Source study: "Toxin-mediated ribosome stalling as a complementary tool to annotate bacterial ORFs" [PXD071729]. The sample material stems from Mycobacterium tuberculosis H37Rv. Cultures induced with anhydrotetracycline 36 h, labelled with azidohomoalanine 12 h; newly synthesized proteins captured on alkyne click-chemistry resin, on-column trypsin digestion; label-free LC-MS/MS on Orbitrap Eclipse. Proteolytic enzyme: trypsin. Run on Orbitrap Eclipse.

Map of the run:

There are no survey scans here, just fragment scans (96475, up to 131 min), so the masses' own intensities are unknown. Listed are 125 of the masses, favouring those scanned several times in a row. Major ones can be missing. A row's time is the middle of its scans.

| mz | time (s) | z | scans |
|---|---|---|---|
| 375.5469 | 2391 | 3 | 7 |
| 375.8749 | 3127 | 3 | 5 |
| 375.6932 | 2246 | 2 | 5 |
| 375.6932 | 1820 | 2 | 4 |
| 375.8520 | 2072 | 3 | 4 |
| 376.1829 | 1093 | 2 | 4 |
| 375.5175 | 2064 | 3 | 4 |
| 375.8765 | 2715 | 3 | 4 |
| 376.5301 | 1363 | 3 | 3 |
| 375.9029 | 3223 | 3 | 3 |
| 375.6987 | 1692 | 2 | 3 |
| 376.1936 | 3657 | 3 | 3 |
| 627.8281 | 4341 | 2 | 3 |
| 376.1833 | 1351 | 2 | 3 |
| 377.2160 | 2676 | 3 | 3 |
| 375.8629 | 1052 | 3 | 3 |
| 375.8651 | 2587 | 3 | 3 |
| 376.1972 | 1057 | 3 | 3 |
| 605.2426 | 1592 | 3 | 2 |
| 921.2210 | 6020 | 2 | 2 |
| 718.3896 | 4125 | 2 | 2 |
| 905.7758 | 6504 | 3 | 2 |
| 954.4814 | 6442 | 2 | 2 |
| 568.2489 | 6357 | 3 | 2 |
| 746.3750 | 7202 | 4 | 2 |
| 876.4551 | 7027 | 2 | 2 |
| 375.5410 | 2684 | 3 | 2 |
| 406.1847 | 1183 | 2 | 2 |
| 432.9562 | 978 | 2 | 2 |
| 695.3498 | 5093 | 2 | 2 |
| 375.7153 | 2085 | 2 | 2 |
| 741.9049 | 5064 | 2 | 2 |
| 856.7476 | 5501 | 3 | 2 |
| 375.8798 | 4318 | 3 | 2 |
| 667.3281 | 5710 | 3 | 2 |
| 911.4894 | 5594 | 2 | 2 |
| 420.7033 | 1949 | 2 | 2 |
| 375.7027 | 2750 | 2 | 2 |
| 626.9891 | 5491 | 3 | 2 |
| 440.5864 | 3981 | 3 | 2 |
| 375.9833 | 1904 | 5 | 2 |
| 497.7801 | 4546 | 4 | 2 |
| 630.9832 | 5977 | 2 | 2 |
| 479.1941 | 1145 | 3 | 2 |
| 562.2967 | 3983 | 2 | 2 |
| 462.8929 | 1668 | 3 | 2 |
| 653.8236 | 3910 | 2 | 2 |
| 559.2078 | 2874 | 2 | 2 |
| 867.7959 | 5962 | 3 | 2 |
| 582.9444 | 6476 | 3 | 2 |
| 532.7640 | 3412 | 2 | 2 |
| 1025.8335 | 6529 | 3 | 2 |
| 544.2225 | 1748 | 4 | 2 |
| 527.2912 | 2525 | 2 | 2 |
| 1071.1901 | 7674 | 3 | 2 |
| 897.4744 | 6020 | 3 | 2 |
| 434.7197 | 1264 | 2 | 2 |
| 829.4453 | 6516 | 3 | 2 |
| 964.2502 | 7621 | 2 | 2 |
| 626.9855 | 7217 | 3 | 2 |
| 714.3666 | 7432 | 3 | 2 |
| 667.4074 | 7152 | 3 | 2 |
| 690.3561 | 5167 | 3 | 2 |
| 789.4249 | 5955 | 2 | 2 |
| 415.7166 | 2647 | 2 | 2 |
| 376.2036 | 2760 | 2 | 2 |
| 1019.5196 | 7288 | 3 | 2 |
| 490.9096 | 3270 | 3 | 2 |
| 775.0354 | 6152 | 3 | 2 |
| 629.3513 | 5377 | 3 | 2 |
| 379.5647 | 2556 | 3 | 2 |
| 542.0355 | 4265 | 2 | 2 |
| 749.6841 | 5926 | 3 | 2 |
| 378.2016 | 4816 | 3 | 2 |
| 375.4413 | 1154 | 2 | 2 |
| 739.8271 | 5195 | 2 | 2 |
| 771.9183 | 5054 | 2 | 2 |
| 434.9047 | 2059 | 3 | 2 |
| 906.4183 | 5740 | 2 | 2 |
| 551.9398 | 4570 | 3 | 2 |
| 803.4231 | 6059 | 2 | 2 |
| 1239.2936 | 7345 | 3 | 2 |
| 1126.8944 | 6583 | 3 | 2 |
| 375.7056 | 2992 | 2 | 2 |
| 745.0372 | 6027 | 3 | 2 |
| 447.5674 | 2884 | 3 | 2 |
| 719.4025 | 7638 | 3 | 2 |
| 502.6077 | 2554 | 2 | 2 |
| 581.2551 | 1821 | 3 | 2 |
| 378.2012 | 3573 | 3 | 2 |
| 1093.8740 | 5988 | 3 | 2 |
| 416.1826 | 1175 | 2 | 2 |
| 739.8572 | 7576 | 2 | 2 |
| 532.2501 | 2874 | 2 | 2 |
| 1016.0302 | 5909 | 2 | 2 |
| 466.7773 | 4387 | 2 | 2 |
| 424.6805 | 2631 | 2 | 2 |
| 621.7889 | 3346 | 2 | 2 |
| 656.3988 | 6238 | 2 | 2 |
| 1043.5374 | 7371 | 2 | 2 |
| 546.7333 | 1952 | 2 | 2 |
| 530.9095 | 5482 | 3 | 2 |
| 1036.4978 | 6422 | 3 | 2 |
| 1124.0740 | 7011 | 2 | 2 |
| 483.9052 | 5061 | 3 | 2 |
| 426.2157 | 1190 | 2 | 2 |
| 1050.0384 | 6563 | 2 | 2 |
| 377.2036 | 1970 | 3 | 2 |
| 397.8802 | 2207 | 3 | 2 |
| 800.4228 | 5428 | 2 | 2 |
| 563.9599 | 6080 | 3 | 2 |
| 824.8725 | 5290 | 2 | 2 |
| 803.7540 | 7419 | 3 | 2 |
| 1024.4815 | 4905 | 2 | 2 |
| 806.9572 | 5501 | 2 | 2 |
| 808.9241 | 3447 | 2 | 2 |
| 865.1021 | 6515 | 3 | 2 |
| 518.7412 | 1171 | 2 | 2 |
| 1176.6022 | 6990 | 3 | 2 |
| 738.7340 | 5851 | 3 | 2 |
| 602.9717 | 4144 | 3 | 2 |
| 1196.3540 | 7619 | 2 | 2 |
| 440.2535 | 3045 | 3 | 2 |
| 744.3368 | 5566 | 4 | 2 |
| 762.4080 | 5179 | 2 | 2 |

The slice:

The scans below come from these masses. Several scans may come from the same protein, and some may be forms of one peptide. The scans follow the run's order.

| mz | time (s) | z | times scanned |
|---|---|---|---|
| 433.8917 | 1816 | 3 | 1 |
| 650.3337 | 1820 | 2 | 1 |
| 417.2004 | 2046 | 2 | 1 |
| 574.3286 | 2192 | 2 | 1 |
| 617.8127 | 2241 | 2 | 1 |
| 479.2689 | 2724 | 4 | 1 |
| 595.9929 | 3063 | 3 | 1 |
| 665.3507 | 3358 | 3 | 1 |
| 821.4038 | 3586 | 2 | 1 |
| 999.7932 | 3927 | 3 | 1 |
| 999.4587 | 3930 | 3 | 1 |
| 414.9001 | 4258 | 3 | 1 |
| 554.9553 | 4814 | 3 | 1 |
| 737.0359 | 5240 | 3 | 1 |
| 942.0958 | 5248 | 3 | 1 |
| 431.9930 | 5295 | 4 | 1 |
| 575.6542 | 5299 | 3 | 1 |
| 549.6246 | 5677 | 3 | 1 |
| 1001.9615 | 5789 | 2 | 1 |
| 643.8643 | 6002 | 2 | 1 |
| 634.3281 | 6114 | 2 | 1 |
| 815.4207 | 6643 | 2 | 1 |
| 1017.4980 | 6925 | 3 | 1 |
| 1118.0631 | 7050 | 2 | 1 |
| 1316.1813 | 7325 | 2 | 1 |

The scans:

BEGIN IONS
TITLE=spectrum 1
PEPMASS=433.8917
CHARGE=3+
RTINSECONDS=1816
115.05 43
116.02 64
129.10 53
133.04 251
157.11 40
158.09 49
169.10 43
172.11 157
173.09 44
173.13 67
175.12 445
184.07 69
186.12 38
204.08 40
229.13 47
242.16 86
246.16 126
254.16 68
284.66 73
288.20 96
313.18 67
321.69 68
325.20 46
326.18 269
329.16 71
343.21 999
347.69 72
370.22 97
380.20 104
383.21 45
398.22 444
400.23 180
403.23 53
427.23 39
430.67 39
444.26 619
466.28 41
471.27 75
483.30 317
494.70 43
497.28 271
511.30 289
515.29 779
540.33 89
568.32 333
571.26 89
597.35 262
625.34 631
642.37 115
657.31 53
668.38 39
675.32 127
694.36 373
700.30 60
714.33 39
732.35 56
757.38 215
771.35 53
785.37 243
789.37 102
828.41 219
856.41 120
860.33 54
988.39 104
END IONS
Match: RPGSIGGC[+57.0215]ATPAR
Assignment confidence: firm
Alternative assignments: none in contention
Explained peaks:
175.12,y1
246.16,y2
343.21,y3
172.11,y3^2+
444.26,y4
515.29,y5
675.32,y6
732.35,y7
789.37,y8
254.16,b2
398.22,b4
511.30,b5
568.32,b6
284.66,b6^2+
625.34,b7
313.18,b7^2+
785.37,b8
856.41,b9
157.11,y1-H2O
158.09,y1-NH3
229.13,y2-NH3
325.20,y3-H2O
326.18,y3-NH3
427.23,y4-NH3
497.28,y5-H2O
657.31,y6-H2O
329.16,y6-H2O^2+
714.33,y7-H2O
771.35,y8-H2O
380.20,b4-H2O
370.22,a4
483.30,a5
540.33,a6
597.35,a7
757.38,a8
828.41,a9
115.05,GG internal
169.10,PA internal
173.09,AT internal
133.04,Imm-C(cam)
Looks chimeric with: ITVGAC[+57.0215]EGSHDR (3+, m/z 434.54): y5 571.26, y6 700.30, y7 860.33, y9 988.39

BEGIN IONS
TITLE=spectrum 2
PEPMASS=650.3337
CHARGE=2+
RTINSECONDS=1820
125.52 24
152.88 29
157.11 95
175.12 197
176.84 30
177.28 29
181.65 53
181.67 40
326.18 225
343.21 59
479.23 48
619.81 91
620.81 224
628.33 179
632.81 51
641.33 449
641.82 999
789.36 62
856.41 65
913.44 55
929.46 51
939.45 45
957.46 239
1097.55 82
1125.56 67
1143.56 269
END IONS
Same neutral mass as scan 1, at another charge and at about the same time. Shared peaks include scan 1's b9, y1, y3 and y8.
Match: RPGSIGGC[+57.0215]ATPAR
Assignment confidence: good
Alternative assignments: none in contention
Explained peaks:
175.12,y1
343.21,y3
789.36,y8
1143.56,y12
856.41,b9
957.46,b10
479.23,b10^2+
1125.56,b12
157.11,y1-H2O
326.18,y3-NH3
929.46,a10
1097.55,a12
641.33,precursor-H2O^2+
641.82,precursor-NH3^2+

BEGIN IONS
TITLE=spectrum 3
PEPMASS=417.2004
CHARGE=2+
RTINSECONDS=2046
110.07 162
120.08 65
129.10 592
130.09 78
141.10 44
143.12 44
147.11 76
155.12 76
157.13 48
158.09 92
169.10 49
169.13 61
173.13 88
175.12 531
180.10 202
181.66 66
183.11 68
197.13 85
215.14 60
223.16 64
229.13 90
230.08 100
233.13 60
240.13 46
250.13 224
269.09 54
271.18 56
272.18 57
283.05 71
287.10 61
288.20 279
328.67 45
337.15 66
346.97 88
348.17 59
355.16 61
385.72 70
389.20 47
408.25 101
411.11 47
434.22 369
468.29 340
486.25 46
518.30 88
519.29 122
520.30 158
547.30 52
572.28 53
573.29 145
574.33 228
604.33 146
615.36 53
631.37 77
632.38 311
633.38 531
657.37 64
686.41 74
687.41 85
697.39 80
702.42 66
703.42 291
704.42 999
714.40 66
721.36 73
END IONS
Match: DNGIGMAR
Assignment confidence: firm
Alternative assignments: none in contention
Explained peaks:
175.12,y1
434.22,y4
547.30,y5
604.33,y6
230.08,b2
287.10,b3
158.09,y1-NH3
229.13,y2-NH3
269.09,b3-H2O

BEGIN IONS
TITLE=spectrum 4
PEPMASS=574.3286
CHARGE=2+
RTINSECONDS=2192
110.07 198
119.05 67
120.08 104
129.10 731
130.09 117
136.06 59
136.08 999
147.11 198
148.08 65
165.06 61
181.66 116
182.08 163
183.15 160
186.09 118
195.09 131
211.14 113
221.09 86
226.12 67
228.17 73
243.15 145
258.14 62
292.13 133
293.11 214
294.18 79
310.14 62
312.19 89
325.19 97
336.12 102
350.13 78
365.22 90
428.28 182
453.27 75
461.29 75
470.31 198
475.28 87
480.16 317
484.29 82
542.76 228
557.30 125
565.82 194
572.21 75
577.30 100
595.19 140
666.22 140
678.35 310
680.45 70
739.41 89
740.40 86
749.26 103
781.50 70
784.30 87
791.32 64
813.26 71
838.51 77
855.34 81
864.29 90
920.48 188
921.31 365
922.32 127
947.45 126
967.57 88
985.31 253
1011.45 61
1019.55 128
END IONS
Match: KVNKPLTGQY
Assignment confidence: firm
Alternative assignments: none in contention
Explained peaks:
182.08,y1
310.14,y2
678.35,y6
920.48,y8
1019.55,y9
228.17,b2
470.31,b4
680.45,b6
781.50,b7
838.51,b8
292.13,y2-H2O
293.11,y2-NH3
350.13,y3-NH3
211.14,b2-NH3
325.19,b3-NH3
475.28,b9-NH3^2+
565.82,precursor-NH3^2+
294.18,PLT-H2O internal
312.19,PLT internal
136.08,Imm-Y

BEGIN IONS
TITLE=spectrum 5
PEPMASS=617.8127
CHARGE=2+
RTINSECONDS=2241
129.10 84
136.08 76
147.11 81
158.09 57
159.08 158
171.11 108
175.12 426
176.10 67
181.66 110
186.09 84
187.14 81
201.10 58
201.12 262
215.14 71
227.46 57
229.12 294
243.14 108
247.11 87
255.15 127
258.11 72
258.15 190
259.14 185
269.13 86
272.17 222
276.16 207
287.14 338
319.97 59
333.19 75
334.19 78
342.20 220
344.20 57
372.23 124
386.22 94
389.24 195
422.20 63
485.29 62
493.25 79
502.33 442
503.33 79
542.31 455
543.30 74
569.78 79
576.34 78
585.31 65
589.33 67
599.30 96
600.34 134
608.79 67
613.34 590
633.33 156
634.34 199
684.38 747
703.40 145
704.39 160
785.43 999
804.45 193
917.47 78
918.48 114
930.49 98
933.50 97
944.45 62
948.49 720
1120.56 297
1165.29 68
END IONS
Match: TGQYTAAGVNPR
Assignment confidence: firm
Alternative assignments: none in contention
Explained peaks:
175.12,y1
272.17,y2
386.22,y3
542.31,y5
613.34,y6
684.38,y7
785.43,y8
948.49,y9
159.08,b2
287.14,b3
158.09,y1-NH3
255.15,y2-NH3
930.49,y9-H2O
269.13,b3-H2O
259.14,a3
186.09,GQ internal
136.08,Imm-Y

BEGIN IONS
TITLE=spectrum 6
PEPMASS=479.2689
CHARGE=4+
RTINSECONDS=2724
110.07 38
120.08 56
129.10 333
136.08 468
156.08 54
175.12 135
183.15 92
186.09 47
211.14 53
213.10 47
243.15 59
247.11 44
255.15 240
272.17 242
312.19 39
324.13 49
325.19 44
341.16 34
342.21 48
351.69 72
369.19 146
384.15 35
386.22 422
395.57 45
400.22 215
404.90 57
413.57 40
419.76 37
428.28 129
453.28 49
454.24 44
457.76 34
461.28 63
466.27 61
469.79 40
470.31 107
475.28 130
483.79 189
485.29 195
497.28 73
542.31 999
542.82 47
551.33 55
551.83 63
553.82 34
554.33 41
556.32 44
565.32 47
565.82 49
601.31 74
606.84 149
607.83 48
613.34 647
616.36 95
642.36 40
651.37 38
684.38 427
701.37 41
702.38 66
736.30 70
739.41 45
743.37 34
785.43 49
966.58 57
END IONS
Against scan 5, the neutral mass is about 679.44 Da heavier. The peaks in common include that scan's y1, y2, y3, y5, y6, y7 and y8. Moved by the same mass: that scan's b3 to 966.58 (b9 here).
Match: KVNKPLTGQYTAAGVNPR
Assignment confidence: firm
Alternative assignments: none in contention
Explained peaks:
175.12,y1
272.17,y2
386.22,y3
485.29,y4
243.15,y4^2+
542.31,y5
613.34,y6
684.38,y7
785.43,y8
342.21,b3
470.31,b4
419.76,b8^2+
966.58,b9
483.79,b9^2+
565.32,b10^2+
651.37,b12^2+
255.15,y2-NH3
369.19,y3-NH3
211.14,b2-NH3
325.19,b3-NH3
475.28,b9-NH3^2+
556.32,b10-H2O^2+
606.84,b11-H2O^2+
642.36,b12-H2O^2+
186.09,GQ internal
312.19,PLT internal
400.22,LTGQ internal
497.28,PLTGQ internal
136.08,Imm-Y
565.82,b10^2+ isotope

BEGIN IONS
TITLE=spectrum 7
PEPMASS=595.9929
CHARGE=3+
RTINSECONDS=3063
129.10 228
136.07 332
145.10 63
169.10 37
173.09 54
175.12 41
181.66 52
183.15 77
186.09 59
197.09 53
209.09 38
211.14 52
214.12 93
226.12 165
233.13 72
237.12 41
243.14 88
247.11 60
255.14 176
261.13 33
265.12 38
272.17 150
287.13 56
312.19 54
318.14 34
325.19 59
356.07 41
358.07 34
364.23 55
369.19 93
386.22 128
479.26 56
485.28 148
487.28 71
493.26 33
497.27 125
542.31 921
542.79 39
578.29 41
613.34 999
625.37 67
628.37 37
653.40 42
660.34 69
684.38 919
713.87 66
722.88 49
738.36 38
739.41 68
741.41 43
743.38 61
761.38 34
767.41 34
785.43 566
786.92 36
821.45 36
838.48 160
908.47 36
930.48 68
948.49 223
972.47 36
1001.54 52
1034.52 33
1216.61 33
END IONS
Compared with scan 6, this peptide measures about 128.09 Da lighter. The peaks in common include that scan's y2, y3, y4, y4^2+, y5, y6, y7 and y8. Moved by the same mass: scan 6's b3 to 214.12 (b2 here), b9 to 838.48 (b8 here).
Match: VNKPLTGQYTAAGVNPR
Assignment confidence: firm
Alternative assignments: none in contention
Explained peaks:
175.12,y1
272.17,y2
386.22,y3
485.28,y4
243.14,y4^2+
542.31,y5
613.34,y6
684.38,y7
785.43,y8
948.49,y9
722.88,y14^2+
214.12,b2
653.40,b6
838.48,b8
1001.54,b9
255.14,y2-NH3
369.19,y3-NH3
767.41,y8-H2O
930.48,y9-H2O
1216.61,y12-H2O
713.87,y14-H2O^2+
197.09,b2-NH3
325.19,b3-NH3
821.45,b8-NH3
542.79,b10-H2O^2+
145.10,TA-CO internal
173.09,TA internal
183.15,PL-CO internal
186.09,GQ internal
211.14,PL internal
237.12,YT-CO internal
247.11,YT-H2O internal
265.12,YT internal
287.13,TGQ internal
312.19,PLT internal
497.27,PLTGQ internal
660.34,PLTGQY internal
136.07,Imm-Y

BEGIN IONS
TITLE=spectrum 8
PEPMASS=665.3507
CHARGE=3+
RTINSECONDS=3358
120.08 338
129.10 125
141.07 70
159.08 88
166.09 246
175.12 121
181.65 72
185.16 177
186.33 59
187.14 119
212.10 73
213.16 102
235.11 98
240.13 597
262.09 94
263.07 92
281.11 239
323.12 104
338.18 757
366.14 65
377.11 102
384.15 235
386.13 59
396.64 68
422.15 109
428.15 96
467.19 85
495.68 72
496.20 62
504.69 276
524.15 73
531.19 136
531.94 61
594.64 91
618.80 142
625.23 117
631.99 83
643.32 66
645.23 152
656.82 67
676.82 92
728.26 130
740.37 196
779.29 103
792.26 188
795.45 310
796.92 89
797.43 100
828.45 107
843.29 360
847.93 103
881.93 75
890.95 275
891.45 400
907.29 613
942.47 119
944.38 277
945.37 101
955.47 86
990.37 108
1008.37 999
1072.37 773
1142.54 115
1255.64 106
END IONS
Match: VLSTIKDVQSSRPEDYR isolated at M+1
Assignment confidence: good
Alternative assignments: none in contention
Explained peaks:
175.12,y1
338.18,y2
618.80,y10^2+
740.37,y12^2+
796.92,y13^2+
890.95,y15^2+
213.16,b2
881.93,y15-H2O^2+
185.16,a2
891.45,y15^2+ isotope

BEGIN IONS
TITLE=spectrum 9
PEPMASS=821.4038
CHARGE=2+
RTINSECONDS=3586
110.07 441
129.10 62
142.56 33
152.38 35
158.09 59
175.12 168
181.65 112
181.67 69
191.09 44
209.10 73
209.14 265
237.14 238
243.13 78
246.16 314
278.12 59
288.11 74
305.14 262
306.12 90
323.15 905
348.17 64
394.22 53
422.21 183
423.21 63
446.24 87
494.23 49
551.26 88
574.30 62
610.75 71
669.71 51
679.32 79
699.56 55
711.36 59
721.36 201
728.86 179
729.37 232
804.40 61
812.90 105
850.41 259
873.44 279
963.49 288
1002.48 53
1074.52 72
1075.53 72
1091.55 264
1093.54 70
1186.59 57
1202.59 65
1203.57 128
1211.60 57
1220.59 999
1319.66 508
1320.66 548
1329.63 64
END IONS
Match: NAHVEQLEFQAEAR
Assignment confidence: firm
Alternative assignments: none in contention
Explained peaks:
175.12,y1
246.16,y2
446.24,y4
574.30,y5
721.36,y6
850.41,y7
963.49,y8
1091.55,y9
1220.59,y10
1319.66,y11
728.86,y12^2+
323.15,b3
422.21,b4
551.26,b5
679.32,b6
1074.52,y9-NH3
1202.59,y10-H2O
1203.57,y10-NH3
305.14,b3-H2O
306.12,b3-NH3
158.09,a2
394.22,a4
812.90,precursor-NH3^2+
209.10,AH internal
209.14,HV-CO internal
237.14,HV internal
243.13,LE internal
494.23,HVEQ internal
110.07,Imm-H
729.37,y12^2+ isotope
1075.53,y9-NH3 isotope
1320.66,y11 isotope

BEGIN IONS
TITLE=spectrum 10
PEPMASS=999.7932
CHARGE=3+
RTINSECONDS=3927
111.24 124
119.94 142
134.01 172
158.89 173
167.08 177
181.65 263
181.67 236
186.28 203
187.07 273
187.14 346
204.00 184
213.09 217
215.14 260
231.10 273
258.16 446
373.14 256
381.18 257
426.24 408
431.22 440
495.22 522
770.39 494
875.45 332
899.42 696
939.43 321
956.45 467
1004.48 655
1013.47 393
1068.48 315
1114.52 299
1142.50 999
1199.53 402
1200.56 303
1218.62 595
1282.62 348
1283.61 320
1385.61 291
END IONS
Match: RTPASQEEGGEGGEETVTIETETLNSM[+15.9949]K isolated at M+1
Assignment confidence: firm
Alternative assignments: none in contention
Explained peaks:
381.18,y3
495.22,y4
939.43,y8
1068.48,y9
1282.62,y11
258.16,b2
426.24,b4
770.39,b7
899.42,b8
956.45,b9
1013.47,b10
1142.50,b11
1199.53,b12
1385.61,b14
431.22,y4-CH4SO
875.45,y8-CH4SO
1004.48,y9-CH4SO
1218.62,y11-CH4SO
1114.52,a11
187.07,EG internal
187.14,TI-CO internal
213.09,ET-H2O internal
215.14,TI internal
231.10,ET internal
373.14,EEGG internal

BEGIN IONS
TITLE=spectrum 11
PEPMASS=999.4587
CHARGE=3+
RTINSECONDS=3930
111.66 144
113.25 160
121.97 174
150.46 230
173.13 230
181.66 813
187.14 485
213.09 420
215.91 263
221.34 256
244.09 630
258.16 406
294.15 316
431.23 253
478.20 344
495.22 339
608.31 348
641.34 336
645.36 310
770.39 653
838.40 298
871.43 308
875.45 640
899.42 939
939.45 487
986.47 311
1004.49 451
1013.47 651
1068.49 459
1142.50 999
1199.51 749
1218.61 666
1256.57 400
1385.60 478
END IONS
Match: RTPASQEEGGEGGEETVTIETETLNSM[+15.9949]K
Assignment confidence: firm
Alternative assignments: none in contention
Explained peaks:
294.15,y2
495.22,y4
608.31,y5
838.40,y7
939.45,y8
1068.49,y9
258.16,b2
641.34,b6
770.39,b7
899.42,b8
1013.47,b10
1142.50,b11
1199.51,b12
1256.57,b13
1385.60,b14
431.23,y4-CH4SO
478.20,y4-NH3
645.36,y6-CH4SO
875.45,y8-CH4SO
1004.49,y9-CH4SO
871.43,a8
244.09,EGG internal

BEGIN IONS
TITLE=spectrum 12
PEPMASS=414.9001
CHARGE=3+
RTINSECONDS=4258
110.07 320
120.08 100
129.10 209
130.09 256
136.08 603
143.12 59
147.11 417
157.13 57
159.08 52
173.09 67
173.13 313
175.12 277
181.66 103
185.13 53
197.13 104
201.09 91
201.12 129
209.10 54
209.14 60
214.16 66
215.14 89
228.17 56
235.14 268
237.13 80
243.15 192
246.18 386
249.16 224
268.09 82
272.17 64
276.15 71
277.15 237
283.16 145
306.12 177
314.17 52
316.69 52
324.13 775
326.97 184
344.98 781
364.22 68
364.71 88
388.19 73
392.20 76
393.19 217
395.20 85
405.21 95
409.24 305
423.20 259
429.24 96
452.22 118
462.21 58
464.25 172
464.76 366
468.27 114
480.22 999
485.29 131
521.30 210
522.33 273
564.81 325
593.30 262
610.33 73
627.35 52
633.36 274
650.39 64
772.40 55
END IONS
Match: DAHVGIQLYVK
Assignment confidence: firm
Alternative assignments: none in contention
Explained peaks:
147.11,y1
246.18,y2
409.24,y3
522.33,y4
650.39,y5
324.13,b3
423.20,b4
480.22,b5
593.30,b6
129.10,y1-H2O
130.09,y1-NH3
228.17,y2-H2O
633.36,y5-NH3
306.12,b3-H2O
462.21,b5-H2O
159.08,a2
395.20,a4
452.22,a5
209.10,AH internal
209.14,HV-CO internal
237.13,HV internal
249.16,LY-CO internal
277.15,LY internal
405.21,QLY internal
110.07,Imm-H
136.08,Imm-Y

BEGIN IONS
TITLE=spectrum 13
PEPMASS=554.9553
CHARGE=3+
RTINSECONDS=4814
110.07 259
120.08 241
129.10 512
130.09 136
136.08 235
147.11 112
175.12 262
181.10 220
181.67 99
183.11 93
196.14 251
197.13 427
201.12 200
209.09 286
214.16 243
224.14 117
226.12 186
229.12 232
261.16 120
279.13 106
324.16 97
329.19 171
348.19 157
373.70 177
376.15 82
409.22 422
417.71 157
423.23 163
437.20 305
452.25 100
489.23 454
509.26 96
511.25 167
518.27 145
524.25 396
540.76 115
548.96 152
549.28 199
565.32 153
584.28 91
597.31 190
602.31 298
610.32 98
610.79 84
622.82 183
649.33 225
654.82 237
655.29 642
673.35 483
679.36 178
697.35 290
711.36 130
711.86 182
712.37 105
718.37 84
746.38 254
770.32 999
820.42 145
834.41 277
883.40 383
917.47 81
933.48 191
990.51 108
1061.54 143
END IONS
Match: QLLDLM[+15.9949]VHSVYSNK
Assignment confidence: firm
Alternative assignments: none in contention
Explained peaks:
147.11,y1
261.16,y2
348.19,y3
511.25,y4
610.32,y5
697.35,y6
834.41,y7
417.71,y7^2+
933.48,y8
540.76,y9^2+
597.31,y10^2+
654.82,y11^2+
711.36,y12^2+
129.10,y1-H2O
130.09,y1-NH3
622.82,y11-CH4SO^2+
679.36,y12-CH4SO^2+
224.14,b2-H2O
452.25,b4-H2O
712.37,b6-H2O
518.27,b9-H2O^2+
649.33,b11-H2O^2+
214.16,a2
548.96,precursor-H2O^3+
549.28,precursor-NH3^3+
376.15,DLM[+15.9949] internal
423.23,VHSV internal
437.20,SVYS internal
110.07,Imm-H
136.08,Imm-Y
711.86,y12^2+ isotope

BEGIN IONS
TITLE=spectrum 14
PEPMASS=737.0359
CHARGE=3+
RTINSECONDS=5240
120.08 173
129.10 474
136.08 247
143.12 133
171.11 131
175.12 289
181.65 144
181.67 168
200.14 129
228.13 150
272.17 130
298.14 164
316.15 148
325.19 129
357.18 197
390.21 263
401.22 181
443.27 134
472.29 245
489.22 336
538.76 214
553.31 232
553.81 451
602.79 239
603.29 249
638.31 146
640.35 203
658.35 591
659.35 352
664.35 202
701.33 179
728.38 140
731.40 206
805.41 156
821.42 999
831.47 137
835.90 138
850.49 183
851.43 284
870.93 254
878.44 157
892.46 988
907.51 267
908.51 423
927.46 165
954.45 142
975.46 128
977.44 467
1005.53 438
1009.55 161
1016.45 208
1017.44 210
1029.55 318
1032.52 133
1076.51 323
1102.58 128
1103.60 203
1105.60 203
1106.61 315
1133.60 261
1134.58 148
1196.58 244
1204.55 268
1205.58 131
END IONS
Match: TPERDGYSAVQLAYGEISPR
Assignment confidence: good
Alternative assignments: none in contention
Explained peaks:
175.12,y1
272.17,y2
472.29,y4
658.35,y6
821.42,y7
892.46,y8
1005.53,y9
1133.60,y10
977.44,b9
489.22,b9^2+
1076.51,b10
538.76,b10^2+
1204.55,b11
602.79,b11^2+
228.13,y4-NH3^2+
171.11,a2
136.08,Imm-Y
603.29,b11^2+ isotope

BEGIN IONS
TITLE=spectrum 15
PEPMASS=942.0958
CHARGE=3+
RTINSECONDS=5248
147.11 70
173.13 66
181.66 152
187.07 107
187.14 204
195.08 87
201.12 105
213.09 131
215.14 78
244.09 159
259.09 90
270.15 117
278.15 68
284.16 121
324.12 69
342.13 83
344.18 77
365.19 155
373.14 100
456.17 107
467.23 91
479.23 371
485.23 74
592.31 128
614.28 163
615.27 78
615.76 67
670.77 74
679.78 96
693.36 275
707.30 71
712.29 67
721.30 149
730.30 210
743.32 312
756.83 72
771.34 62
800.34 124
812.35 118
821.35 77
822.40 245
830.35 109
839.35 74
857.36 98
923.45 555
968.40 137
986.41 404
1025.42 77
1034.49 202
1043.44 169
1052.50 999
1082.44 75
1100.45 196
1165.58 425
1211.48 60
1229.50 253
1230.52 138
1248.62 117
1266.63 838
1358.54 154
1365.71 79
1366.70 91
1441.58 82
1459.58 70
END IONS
Match: TPASQEEGGEGGEETVTIETETLNSMK
Assignment confidence: fair
Alternative assignments: PTASQEEGGEGGEETVTIETETLNSMK [speculative]
The peaks leave doubt about the order of one residue pair.
Explained peaks for the leading candidate:
147.11,y1
278.15,y2
365.19,y3
479.23,y4
592.31,y5
693.36,y6
822.40,y7
923.45,y8
1052.50,y9
1165.58,y10
1266.63,y11
1365.71,y12
270.15,b3
485.23,b5
614.28,b6
743.32,b7
800.34,b8
857.36,b9
986.41,b10
1043.44,b11
1100.45,b12
1229.50,b13
1358.54,b14
1459.58,b15
1034.49,y9-H2O
1248.62,y11-H2O
467.23,b5-H2O
839.35,b9-H2O
968.40,b10-H2O
1025.42,b11-H2O
1082.44,b12-H2O
1211.48,b13-H2O
1441.58,b15-H2O
173.13,TV-CO internal
187.07,EG internal
187.14,TI-CO internal
201.12,TV internal
215.14,TI internal
244.09,EGG internal
259.09,EE internal
344.18,TIE internal
373.14,EEGG internal
1366.70,y12 isotope

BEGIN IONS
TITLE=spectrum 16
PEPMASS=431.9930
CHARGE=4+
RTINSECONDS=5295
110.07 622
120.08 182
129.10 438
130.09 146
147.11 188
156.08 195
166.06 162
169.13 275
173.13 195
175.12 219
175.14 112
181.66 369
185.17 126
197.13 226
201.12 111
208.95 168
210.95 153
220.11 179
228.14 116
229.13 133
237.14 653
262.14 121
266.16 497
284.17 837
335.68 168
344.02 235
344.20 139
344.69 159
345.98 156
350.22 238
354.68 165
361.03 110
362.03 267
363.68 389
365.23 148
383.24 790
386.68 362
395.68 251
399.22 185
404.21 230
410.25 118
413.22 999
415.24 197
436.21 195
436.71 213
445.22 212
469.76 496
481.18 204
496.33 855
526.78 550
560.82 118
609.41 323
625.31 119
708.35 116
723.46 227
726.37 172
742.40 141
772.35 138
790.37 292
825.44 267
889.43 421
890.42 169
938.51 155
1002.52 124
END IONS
Match: M[+15.9949]GNDRVTVLNLLVHK
Assignment confidence: firm
Alternative assignments: none in contention
Explained peaks:
147.11,y1
284.17,y2
383.24,y3
496.33,y4
609.41,y5
723.46,y6
790.37,b7
395.68,b7^2+
889.43,b8
445.22,b8^2+
1002.52,b9
129.10,y1-H2O
130.09,y1-NH3
266.16,y2-H2O
365.23,y3-H2O
772.35,b7-H2O
386.68,b7-H2O^2+
436.21,b8-H2O^2+
436.71,b8-NH3^2+
938.51,b9-CH4SO
350.22,LVH internal
110.07,Imm-H

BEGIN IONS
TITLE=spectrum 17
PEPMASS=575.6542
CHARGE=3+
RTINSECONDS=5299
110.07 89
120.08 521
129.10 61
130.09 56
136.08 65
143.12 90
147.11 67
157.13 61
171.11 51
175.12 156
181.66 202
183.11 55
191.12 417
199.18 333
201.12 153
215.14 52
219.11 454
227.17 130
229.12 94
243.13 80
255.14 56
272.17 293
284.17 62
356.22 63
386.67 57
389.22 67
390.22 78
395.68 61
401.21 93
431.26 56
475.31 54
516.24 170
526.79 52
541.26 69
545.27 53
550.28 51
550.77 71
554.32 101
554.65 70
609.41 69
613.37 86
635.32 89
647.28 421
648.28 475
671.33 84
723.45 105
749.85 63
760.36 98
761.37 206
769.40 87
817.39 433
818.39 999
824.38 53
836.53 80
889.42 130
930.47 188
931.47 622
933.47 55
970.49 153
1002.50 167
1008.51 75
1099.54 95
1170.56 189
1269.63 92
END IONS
The same neutral mass as scan 16, at another charge and at about the same time. The peaks in common include that scan's b7^2+, b8, b9, y1, y2, y5 and y6.
Match: M[+15.9949]GNDRVTVLNLLVHK
Assignment confidence: good
Alternative assignments: none in contention
Explained peaks:
147.11,y1
284.17,y2
609.41,y5
723.45,y6
836.53,y7
395.68,b7^2+
889.42,b8
1002.50,b9
129.10,y1-H2O
130.09,y1-NH3
386.67,b7-H2O^2+
554.32,precursor-CH4SO^3+
110.07,Imm-H
Looks chimeric with: FALGIMDEPR (2+, m/z 574.79): y1 175.12, b2 219.11, y2 272.17, b4 389.22, y3 401.21, y4 516.24, y5 647.28, y6 760.36, y7 817.39, y8 930.47

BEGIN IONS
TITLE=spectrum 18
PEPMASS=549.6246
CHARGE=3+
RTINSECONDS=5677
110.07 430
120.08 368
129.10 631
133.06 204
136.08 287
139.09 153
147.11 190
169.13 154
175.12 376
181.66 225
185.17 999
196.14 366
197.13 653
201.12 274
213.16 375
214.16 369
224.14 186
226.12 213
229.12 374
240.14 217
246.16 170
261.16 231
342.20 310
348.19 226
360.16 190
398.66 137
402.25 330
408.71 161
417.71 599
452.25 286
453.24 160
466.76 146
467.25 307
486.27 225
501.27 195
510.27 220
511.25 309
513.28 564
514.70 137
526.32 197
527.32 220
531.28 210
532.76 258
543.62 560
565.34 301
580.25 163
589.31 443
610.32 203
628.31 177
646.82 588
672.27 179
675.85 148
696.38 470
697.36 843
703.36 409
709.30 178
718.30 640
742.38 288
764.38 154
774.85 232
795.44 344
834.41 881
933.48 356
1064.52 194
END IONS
Compared with scan 13, this peptide measures about 15.99 Da lighter. The peaks in common include scan 13's y2, y3, y4, y5, y6, y7, y7^2+ and y8. Moved by the same mass, divided by the ion's charge: scan 13's y9^2+ to 532.76, y10^2+ to 589.31, y11^2+ to 646.82, y12^2+ to 703.36.
Match: QLLDLMVHSVYSNK
Assignment confidence: firm
Alternative assignments: none in contention
Explained peaks:
147.11,y1
261.16,y2
348.19,y3
511.25,y4
610.32,y5
697.36,y6
834.41,y7
417.71,y7^2+
933.48,y8
467.25,y8^2+
1064.52,y9
532.76,y9^2+
589.31,y10^2+
646.82,y11^2+
703.36,y12^2+
129.10,y1-H2O
408.71,y7-H2O^2+
224.14,b2-H2O
452.25,b4-H2O
565.34,b5-H2O
696.38,b6-H2O
795.44,b7-H2O
466.76,b8-H2O^2+
510.27,b9-H2O^2+
214.16,a2
543.62,precursor-H2O^3+
201.12,LD-CO internal
229.12,LD internal
342.20,LLD internal
360.16,DLM internal
110.07,Imm-H
136.08,Imm-Y

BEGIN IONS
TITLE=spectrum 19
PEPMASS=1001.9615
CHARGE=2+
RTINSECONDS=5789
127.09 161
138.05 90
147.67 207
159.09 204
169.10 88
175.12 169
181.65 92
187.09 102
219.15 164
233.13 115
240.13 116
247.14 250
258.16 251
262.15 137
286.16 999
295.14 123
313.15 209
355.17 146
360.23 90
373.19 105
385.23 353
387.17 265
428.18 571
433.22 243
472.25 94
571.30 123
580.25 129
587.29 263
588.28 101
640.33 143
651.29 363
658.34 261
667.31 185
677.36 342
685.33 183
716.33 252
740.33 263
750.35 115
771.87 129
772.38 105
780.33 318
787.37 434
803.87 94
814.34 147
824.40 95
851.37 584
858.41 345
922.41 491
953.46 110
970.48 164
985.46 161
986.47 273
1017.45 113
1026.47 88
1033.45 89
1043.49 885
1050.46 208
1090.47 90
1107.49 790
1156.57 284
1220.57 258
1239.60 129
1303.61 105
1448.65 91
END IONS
Match: VFIMGDC[+57.0215]DQLM[+15.9949]PEYLR
Assignment confidence: good
Alternative assignments: none in contention
Explained peaks:
175.12,y1
677.36,y5
824.40,y6
247.14,b2
360.23,b3
1448.65,y12-CH4SO
219.15,a2
Looks chimeric with: VWVWSPTNPGASDPAAM[+15.9949]IGQAAEAM[+15.9949]GNSR (3+, m/z 1001.80): y2 262.15, b2 286.16, b3 385.23, y4 433.22, b4 571.30, y5 580.25, y6 651.29, b5 658.34, y7 780.33, y8 851.37, y9 922.41, b8 970.48, y10 1050.46, y11 1107.49, y12 1220.57

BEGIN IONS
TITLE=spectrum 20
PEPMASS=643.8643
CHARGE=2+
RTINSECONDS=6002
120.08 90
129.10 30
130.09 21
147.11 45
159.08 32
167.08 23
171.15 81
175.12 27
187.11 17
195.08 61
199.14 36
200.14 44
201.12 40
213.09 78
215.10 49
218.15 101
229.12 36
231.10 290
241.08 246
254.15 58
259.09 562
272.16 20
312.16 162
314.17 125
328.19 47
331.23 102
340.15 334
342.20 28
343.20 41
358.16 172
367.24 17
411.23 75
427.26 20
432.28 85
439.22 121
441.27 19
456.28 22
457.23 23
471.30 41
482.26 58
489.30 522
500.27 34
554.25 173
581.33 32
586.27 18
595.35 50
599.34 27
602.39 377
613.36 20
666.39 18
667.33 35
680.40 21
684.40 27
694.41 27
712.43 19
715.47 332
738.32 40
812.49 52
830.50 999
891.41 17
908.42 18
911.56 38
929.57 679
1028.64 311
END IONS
Match: EEVVDLIGTLAK
Assignment confidence: firm
Alternative assignments: none in contention
Explained peaks:
147.11,y1
218.15,y2
331.23,y3
432.28,y4
489.30,y5
602.39,y6
715.47,y7
830.50,y8
929.57,y9
1028.64,y10
259.09,b2
358.16,b3
457.23,b4
129.10,y1-H2O
130.09,y1-NH3
200.14,y2-H2O
201.12,y2-NH3
471.30,y5-H2O
812.49,y8-H2O
911.56,y9-H2O
456.28,y9-H2O^2+
241.08,b2-H2O
340.15,b3-H2O
439.22,b4-H2O
554.25,b5-H2O
667.33,b6-H2O
231.10,a2
171.15,VV-CO internal
187.11,VD-CO internal
199.14,VV internal
215.10,VD internal
229.12,EV internal
254.15,IGT-H2O internal
272.16,IGT internal
314.17,VVD internal
328.19,EVV internal
342.20,DLI internal
343.20,GTLA internal
427.26,VVDL internal
441.27,VDLI internal

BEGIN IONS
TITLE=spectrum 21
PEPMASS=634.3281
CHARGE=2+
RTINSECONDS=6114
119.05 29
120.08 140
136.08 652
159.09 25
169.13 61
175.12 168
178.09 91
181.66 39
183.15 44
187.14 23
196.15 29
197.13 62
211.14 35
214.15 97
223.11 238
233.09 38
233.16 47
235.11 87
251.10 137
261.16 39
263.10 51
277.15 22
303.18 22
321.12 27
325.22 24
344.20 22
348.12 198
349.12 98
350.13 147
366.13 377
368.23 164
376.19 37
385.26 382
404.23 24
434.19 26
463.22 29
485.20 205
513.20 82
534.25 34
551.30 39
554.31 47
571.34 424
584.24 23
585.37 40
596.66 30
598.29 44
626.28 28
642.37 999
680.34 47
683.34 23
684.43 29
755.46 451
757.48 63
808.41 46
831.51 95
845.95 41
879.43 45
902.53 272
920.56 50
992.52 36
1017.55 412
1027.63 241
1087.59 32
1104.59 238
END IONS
Match: YSDFIAWPIR
Assignment confidence: firm
Alternative assignments: none in contention
Explained peaks:
175.12,y1
385.26,y3
571.34,y4
642.37,y5
755.46,y6
902.53,y7
1017.55,y8
1104.59,y9
251.10,b2
366.13,b3
513.20,b4
626.28,b5
368.23,y3-NH3
554.31,y4-NH3
233.09,b2-H2O
348.12,b3-H2O
223.11,a2
485.20,a4
598.29,a5
183.15,PI-CO internal
211.14,PI internal
233.16,FI-CO internal
235.11,DF-CO internal
261.16,FI internal
263.10,DF internal
350.13,SDF internal
376.19,DFI internal
463.22,SDFI internal
120.08,Imm-F
136.08,Imm-Y
159.09,Imm-W
Looks chimeric with: AASPVEQIIIAQEFTAGR (3+, m/z 634.34): y3 303.18, y4 404.23, y5 551.30, y6 680.34, b7 683.34, y8 879.43, y9 992.52

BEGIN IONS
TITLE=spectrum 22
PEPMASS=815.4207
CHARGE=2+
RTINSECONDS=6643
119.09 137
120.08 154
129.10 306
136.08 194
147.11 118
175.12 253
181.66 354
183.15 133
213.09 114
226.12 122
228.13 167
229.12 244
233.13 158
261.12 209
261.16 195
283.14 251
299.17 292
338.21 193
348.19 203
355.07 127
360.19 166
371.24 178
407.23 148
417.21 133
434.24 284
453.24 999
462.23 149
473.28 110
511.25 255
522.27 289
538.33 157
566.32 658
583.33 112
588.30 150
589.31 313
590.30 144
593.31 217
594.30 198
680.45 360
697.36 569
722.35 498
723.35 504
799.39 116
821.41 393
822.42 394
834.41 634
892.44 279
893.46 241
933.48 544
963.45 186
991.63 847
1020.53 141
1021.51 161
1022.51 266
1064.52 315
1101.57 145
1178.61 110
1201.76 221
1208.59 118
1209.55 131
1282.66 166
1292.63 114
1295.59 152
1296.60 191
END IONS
Relative to scan 18, this peptide measures about 17.03 Da lighter. Shared peaks include scan 18's y1, y2, y3, y4, y7, y9 and y10^2+.
Match: [-17.0265]-QLLDLMVHSVYSNK
Assignment confidence: firm
Alternative assignments: none in contention
Explained peaks:
147.11,y1
261.16,y2
348.19,y3
511.25,y4
834.41,y7
1064.52,y9
589.31,y10^2+
1292.63,y11
338.21,b3
453.24,b4
566.32,b5
697.36,b6
933.48,b8
1020.53,b9
1282.66,b11
129.10,y1-H2O
1101.57,b10-H2O
538.33,a5
136.08,Imm-Y
Looks chimeric with: GGIAYPYVLDVSDAEAVEAFAER (3+, m/z 814.73): y1 175.12, b3 228.13, b4 299.17, b5 462.23, y4 522.27, y5 593.31, b7 722.35

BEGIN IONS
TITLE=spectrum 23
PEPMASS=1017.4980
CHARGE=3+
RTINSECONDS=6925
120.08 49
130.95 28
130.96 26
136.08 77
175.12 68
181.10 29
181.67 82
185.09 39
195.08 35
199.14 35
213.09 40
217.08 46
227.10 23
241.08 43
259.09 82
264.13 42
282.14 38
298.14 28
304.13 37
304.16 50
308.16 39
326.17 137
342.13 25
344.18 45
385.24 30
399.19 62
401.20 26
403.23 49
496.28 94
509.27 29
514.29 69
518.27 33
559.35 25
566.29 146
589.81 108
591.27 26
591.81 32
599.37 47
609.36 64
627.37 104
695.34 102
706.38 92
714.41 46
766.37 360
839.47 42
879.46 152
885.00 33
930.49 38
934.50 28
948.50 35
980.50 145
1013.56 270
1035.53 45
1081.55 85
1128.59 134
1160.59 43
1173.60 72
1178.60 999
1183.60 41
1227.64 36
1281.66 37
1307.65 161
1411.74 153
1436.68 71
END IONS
Match: ETLLGISSFVSTYSEEEPTTLAEYVER
Assignment confidence: firm
Alternative assignments: none in contention
Explained peaks:
175.12,y1
304.16,y2
403.23,y3
566.29,y4
695.34,y5
766.37,y6
879.46,y7
980.50,y8
1081.55,y9
1178.60,y10
589.81,y10^2+
1307.65,y11
1436.68,y12
344.18,b3
514.29,b5
627.37,b6
714.41,b7
948.50,b9
1160.59,y10-H2O
213.09,b2-H2O
326.17,b3-H2O
496.28,b5-H2O
609.36,b6-H2O
930.49,b9-H2O
217.08,SE internal
227.10,EP internal
241.08,EE-H2O internal
259.09,EE internal
385.24,TLLG internal
120.08,Imm-F
136.08,Imm-Y

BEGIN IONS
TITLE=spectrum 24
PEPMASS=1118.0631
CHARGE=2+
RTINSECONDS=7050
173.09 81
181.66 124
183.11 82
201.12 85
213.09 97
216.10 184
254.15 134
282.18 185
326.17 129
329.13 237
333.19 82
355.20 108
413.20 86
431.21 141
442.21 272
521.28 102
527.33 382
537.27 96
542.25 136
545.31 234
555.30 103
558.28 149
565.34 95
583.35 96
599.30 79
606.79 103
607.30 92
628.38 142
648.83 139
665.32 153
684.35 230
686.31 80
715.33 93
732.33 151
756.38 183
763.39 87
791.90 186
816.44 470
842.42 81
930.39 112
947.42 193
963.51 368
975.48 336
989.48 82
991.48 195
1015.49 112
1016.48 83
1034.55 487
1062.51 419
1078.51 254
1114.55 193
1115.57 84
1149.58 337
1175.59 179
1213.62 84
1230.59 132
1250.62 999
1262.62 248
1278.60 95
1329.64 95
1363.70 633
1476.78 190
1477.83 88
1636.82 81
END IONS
Match: LTESPAC[+57.0215]LITDAFGMTPALAR
Assignment confidence: firm
Alternative assignments: none in contention
Explained peaks:
527.33,y5
628.38,y6
816.44,y8
963.51,y9
1034.55,y10
1149.58,y11
1250.62,y12
1363.70,y13
1476.78,y14
1636.82,y15
431.21,b4
599.30,b6
326.17,b3-H2O
413.20,b4-H2O
282.18,PAL internal
329.13,PAC[+57.0215] internal
442.21,PAC[+57.0215]L internal

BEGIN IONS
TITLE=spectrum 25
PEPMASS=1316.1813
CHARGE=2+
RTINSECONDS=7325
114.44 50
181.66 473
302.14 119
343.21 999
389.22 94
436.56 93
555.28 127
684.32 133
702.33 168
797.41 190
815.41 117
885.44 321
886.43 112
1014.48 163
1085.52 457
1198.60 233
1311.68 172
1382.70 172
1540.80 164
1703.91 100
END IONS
Match: SLAETAELLYGTALLAEGGALEDPAR
Assignment confidence: good
Alternative assignments: none in contention
Explained peaks:
343.21,y3
885.44,y9
1014.48,y10
1085.52,y11
1198.60,y12
1311.68,y13
1540.80,y16
702.33,b7
815.41,b8
555.28,b6-H2O
684.32,b7-H2O
797.41,b8-H2O
302.14,AET internal

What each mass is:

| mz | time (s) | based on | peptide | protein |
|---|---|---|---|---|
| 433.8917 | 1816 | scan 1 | RPGSIGGC[+57.0215]ATPAR | rplC |
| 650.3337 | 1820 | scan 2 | RPGSIGGC[+57.0215]ATPAR | rplC |
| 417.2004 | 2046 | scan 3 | DNGIGMAR | htpG |
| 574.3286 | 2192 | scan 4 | KVNKPLTGQY | rplC |
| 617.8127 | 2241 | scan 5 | TGQYTAAGVNPR | rplC |
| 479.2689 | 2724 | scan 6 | KVNKPLTGQYTAAGVNPR | rplC |
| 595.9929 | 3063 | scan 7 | VNKPLTGQYTAAGVNPR | rplC |
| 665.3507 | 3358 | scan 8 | VLSTIKDVQSSRPEDYR isolated at M+1 | htpG |
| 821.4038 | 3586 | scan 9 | NAHVEQLEFQAEAR | htpG |
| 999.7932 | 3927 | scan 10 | RTPASQEEGGEGGEETVTIETETLNSM[+15.9949]K isolated at M+1 | htpG |
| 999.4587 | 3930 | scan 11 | RTPASQEEGGEGGEETVTIETETLNSM[+15.9949]K | htpG |
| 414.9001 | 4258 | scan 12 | DAHVGIQLYVK | htpG |
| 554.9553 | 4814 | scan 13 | QLLDLM[+15.9949]VHSVYSNK | htpG |
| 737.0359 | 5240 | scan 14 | TPERDGYSAVQLAYGEISPR | rplC |
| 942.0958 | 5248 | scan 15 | TPASQEEGGEGGEETVTIETETLNSMK (uncertain) | htpG, if the peptide is right |
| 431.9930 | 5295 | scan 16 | M[+15.9949]GNDRVTVLNLLVHK | rplC |
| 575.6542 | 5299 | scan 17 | M[+15.9949]GNDRVTVLNLLVHK | rplC |
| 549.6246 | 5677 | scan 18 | QLLDLMVHSVYSNK | htpG |
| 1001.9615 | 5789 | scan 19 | VFIMGDC[+57.0215]DQLM[+15.9949]PEYLR | htpG |
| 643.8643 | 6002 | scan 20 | EEVVDLIGTLAK | htpG |
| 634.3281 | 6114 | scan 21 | YSDFIAWPIR | htpG |
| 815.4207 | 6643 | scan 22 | [-17.0265]-QLLDLMVHSVYSNK | htpG |
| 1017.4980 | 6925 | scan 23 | ETLLGISSFVSTYSEEEPTTLAEYVER | htpG |
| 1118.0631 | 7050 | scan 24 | LTESPAC[+57.0215]LITDAFGMTPALAR | htpG |
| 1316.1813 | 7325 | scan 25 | SLAETAELLYGTALLAEGGALEDPAR | htpG |

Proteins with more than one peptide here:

- Scans 1, 2, 4, 5, 6, 7, 14, 16 and 17: 7 peptides of Large ribosomal subunit protein uL3 (rplC, P9WH87). These scans cover residues 41-78, 147-159 and 170-184 of its 217 residues.
- Scans 3, 8, 9, 10, 11, 12, 13, 18, 19, 20, 21, 22, 23, 24 and 25: 12 peptides of Chaperone protein HtpG (htpG, P9WMJ7). These scans cover residues 2-29, 81-100, 206-215, 221-248, 309-319, 321-336, 373-389, 411-437, 547-567 and 609-634 of its 647 residues. Scan 15 may belong here too.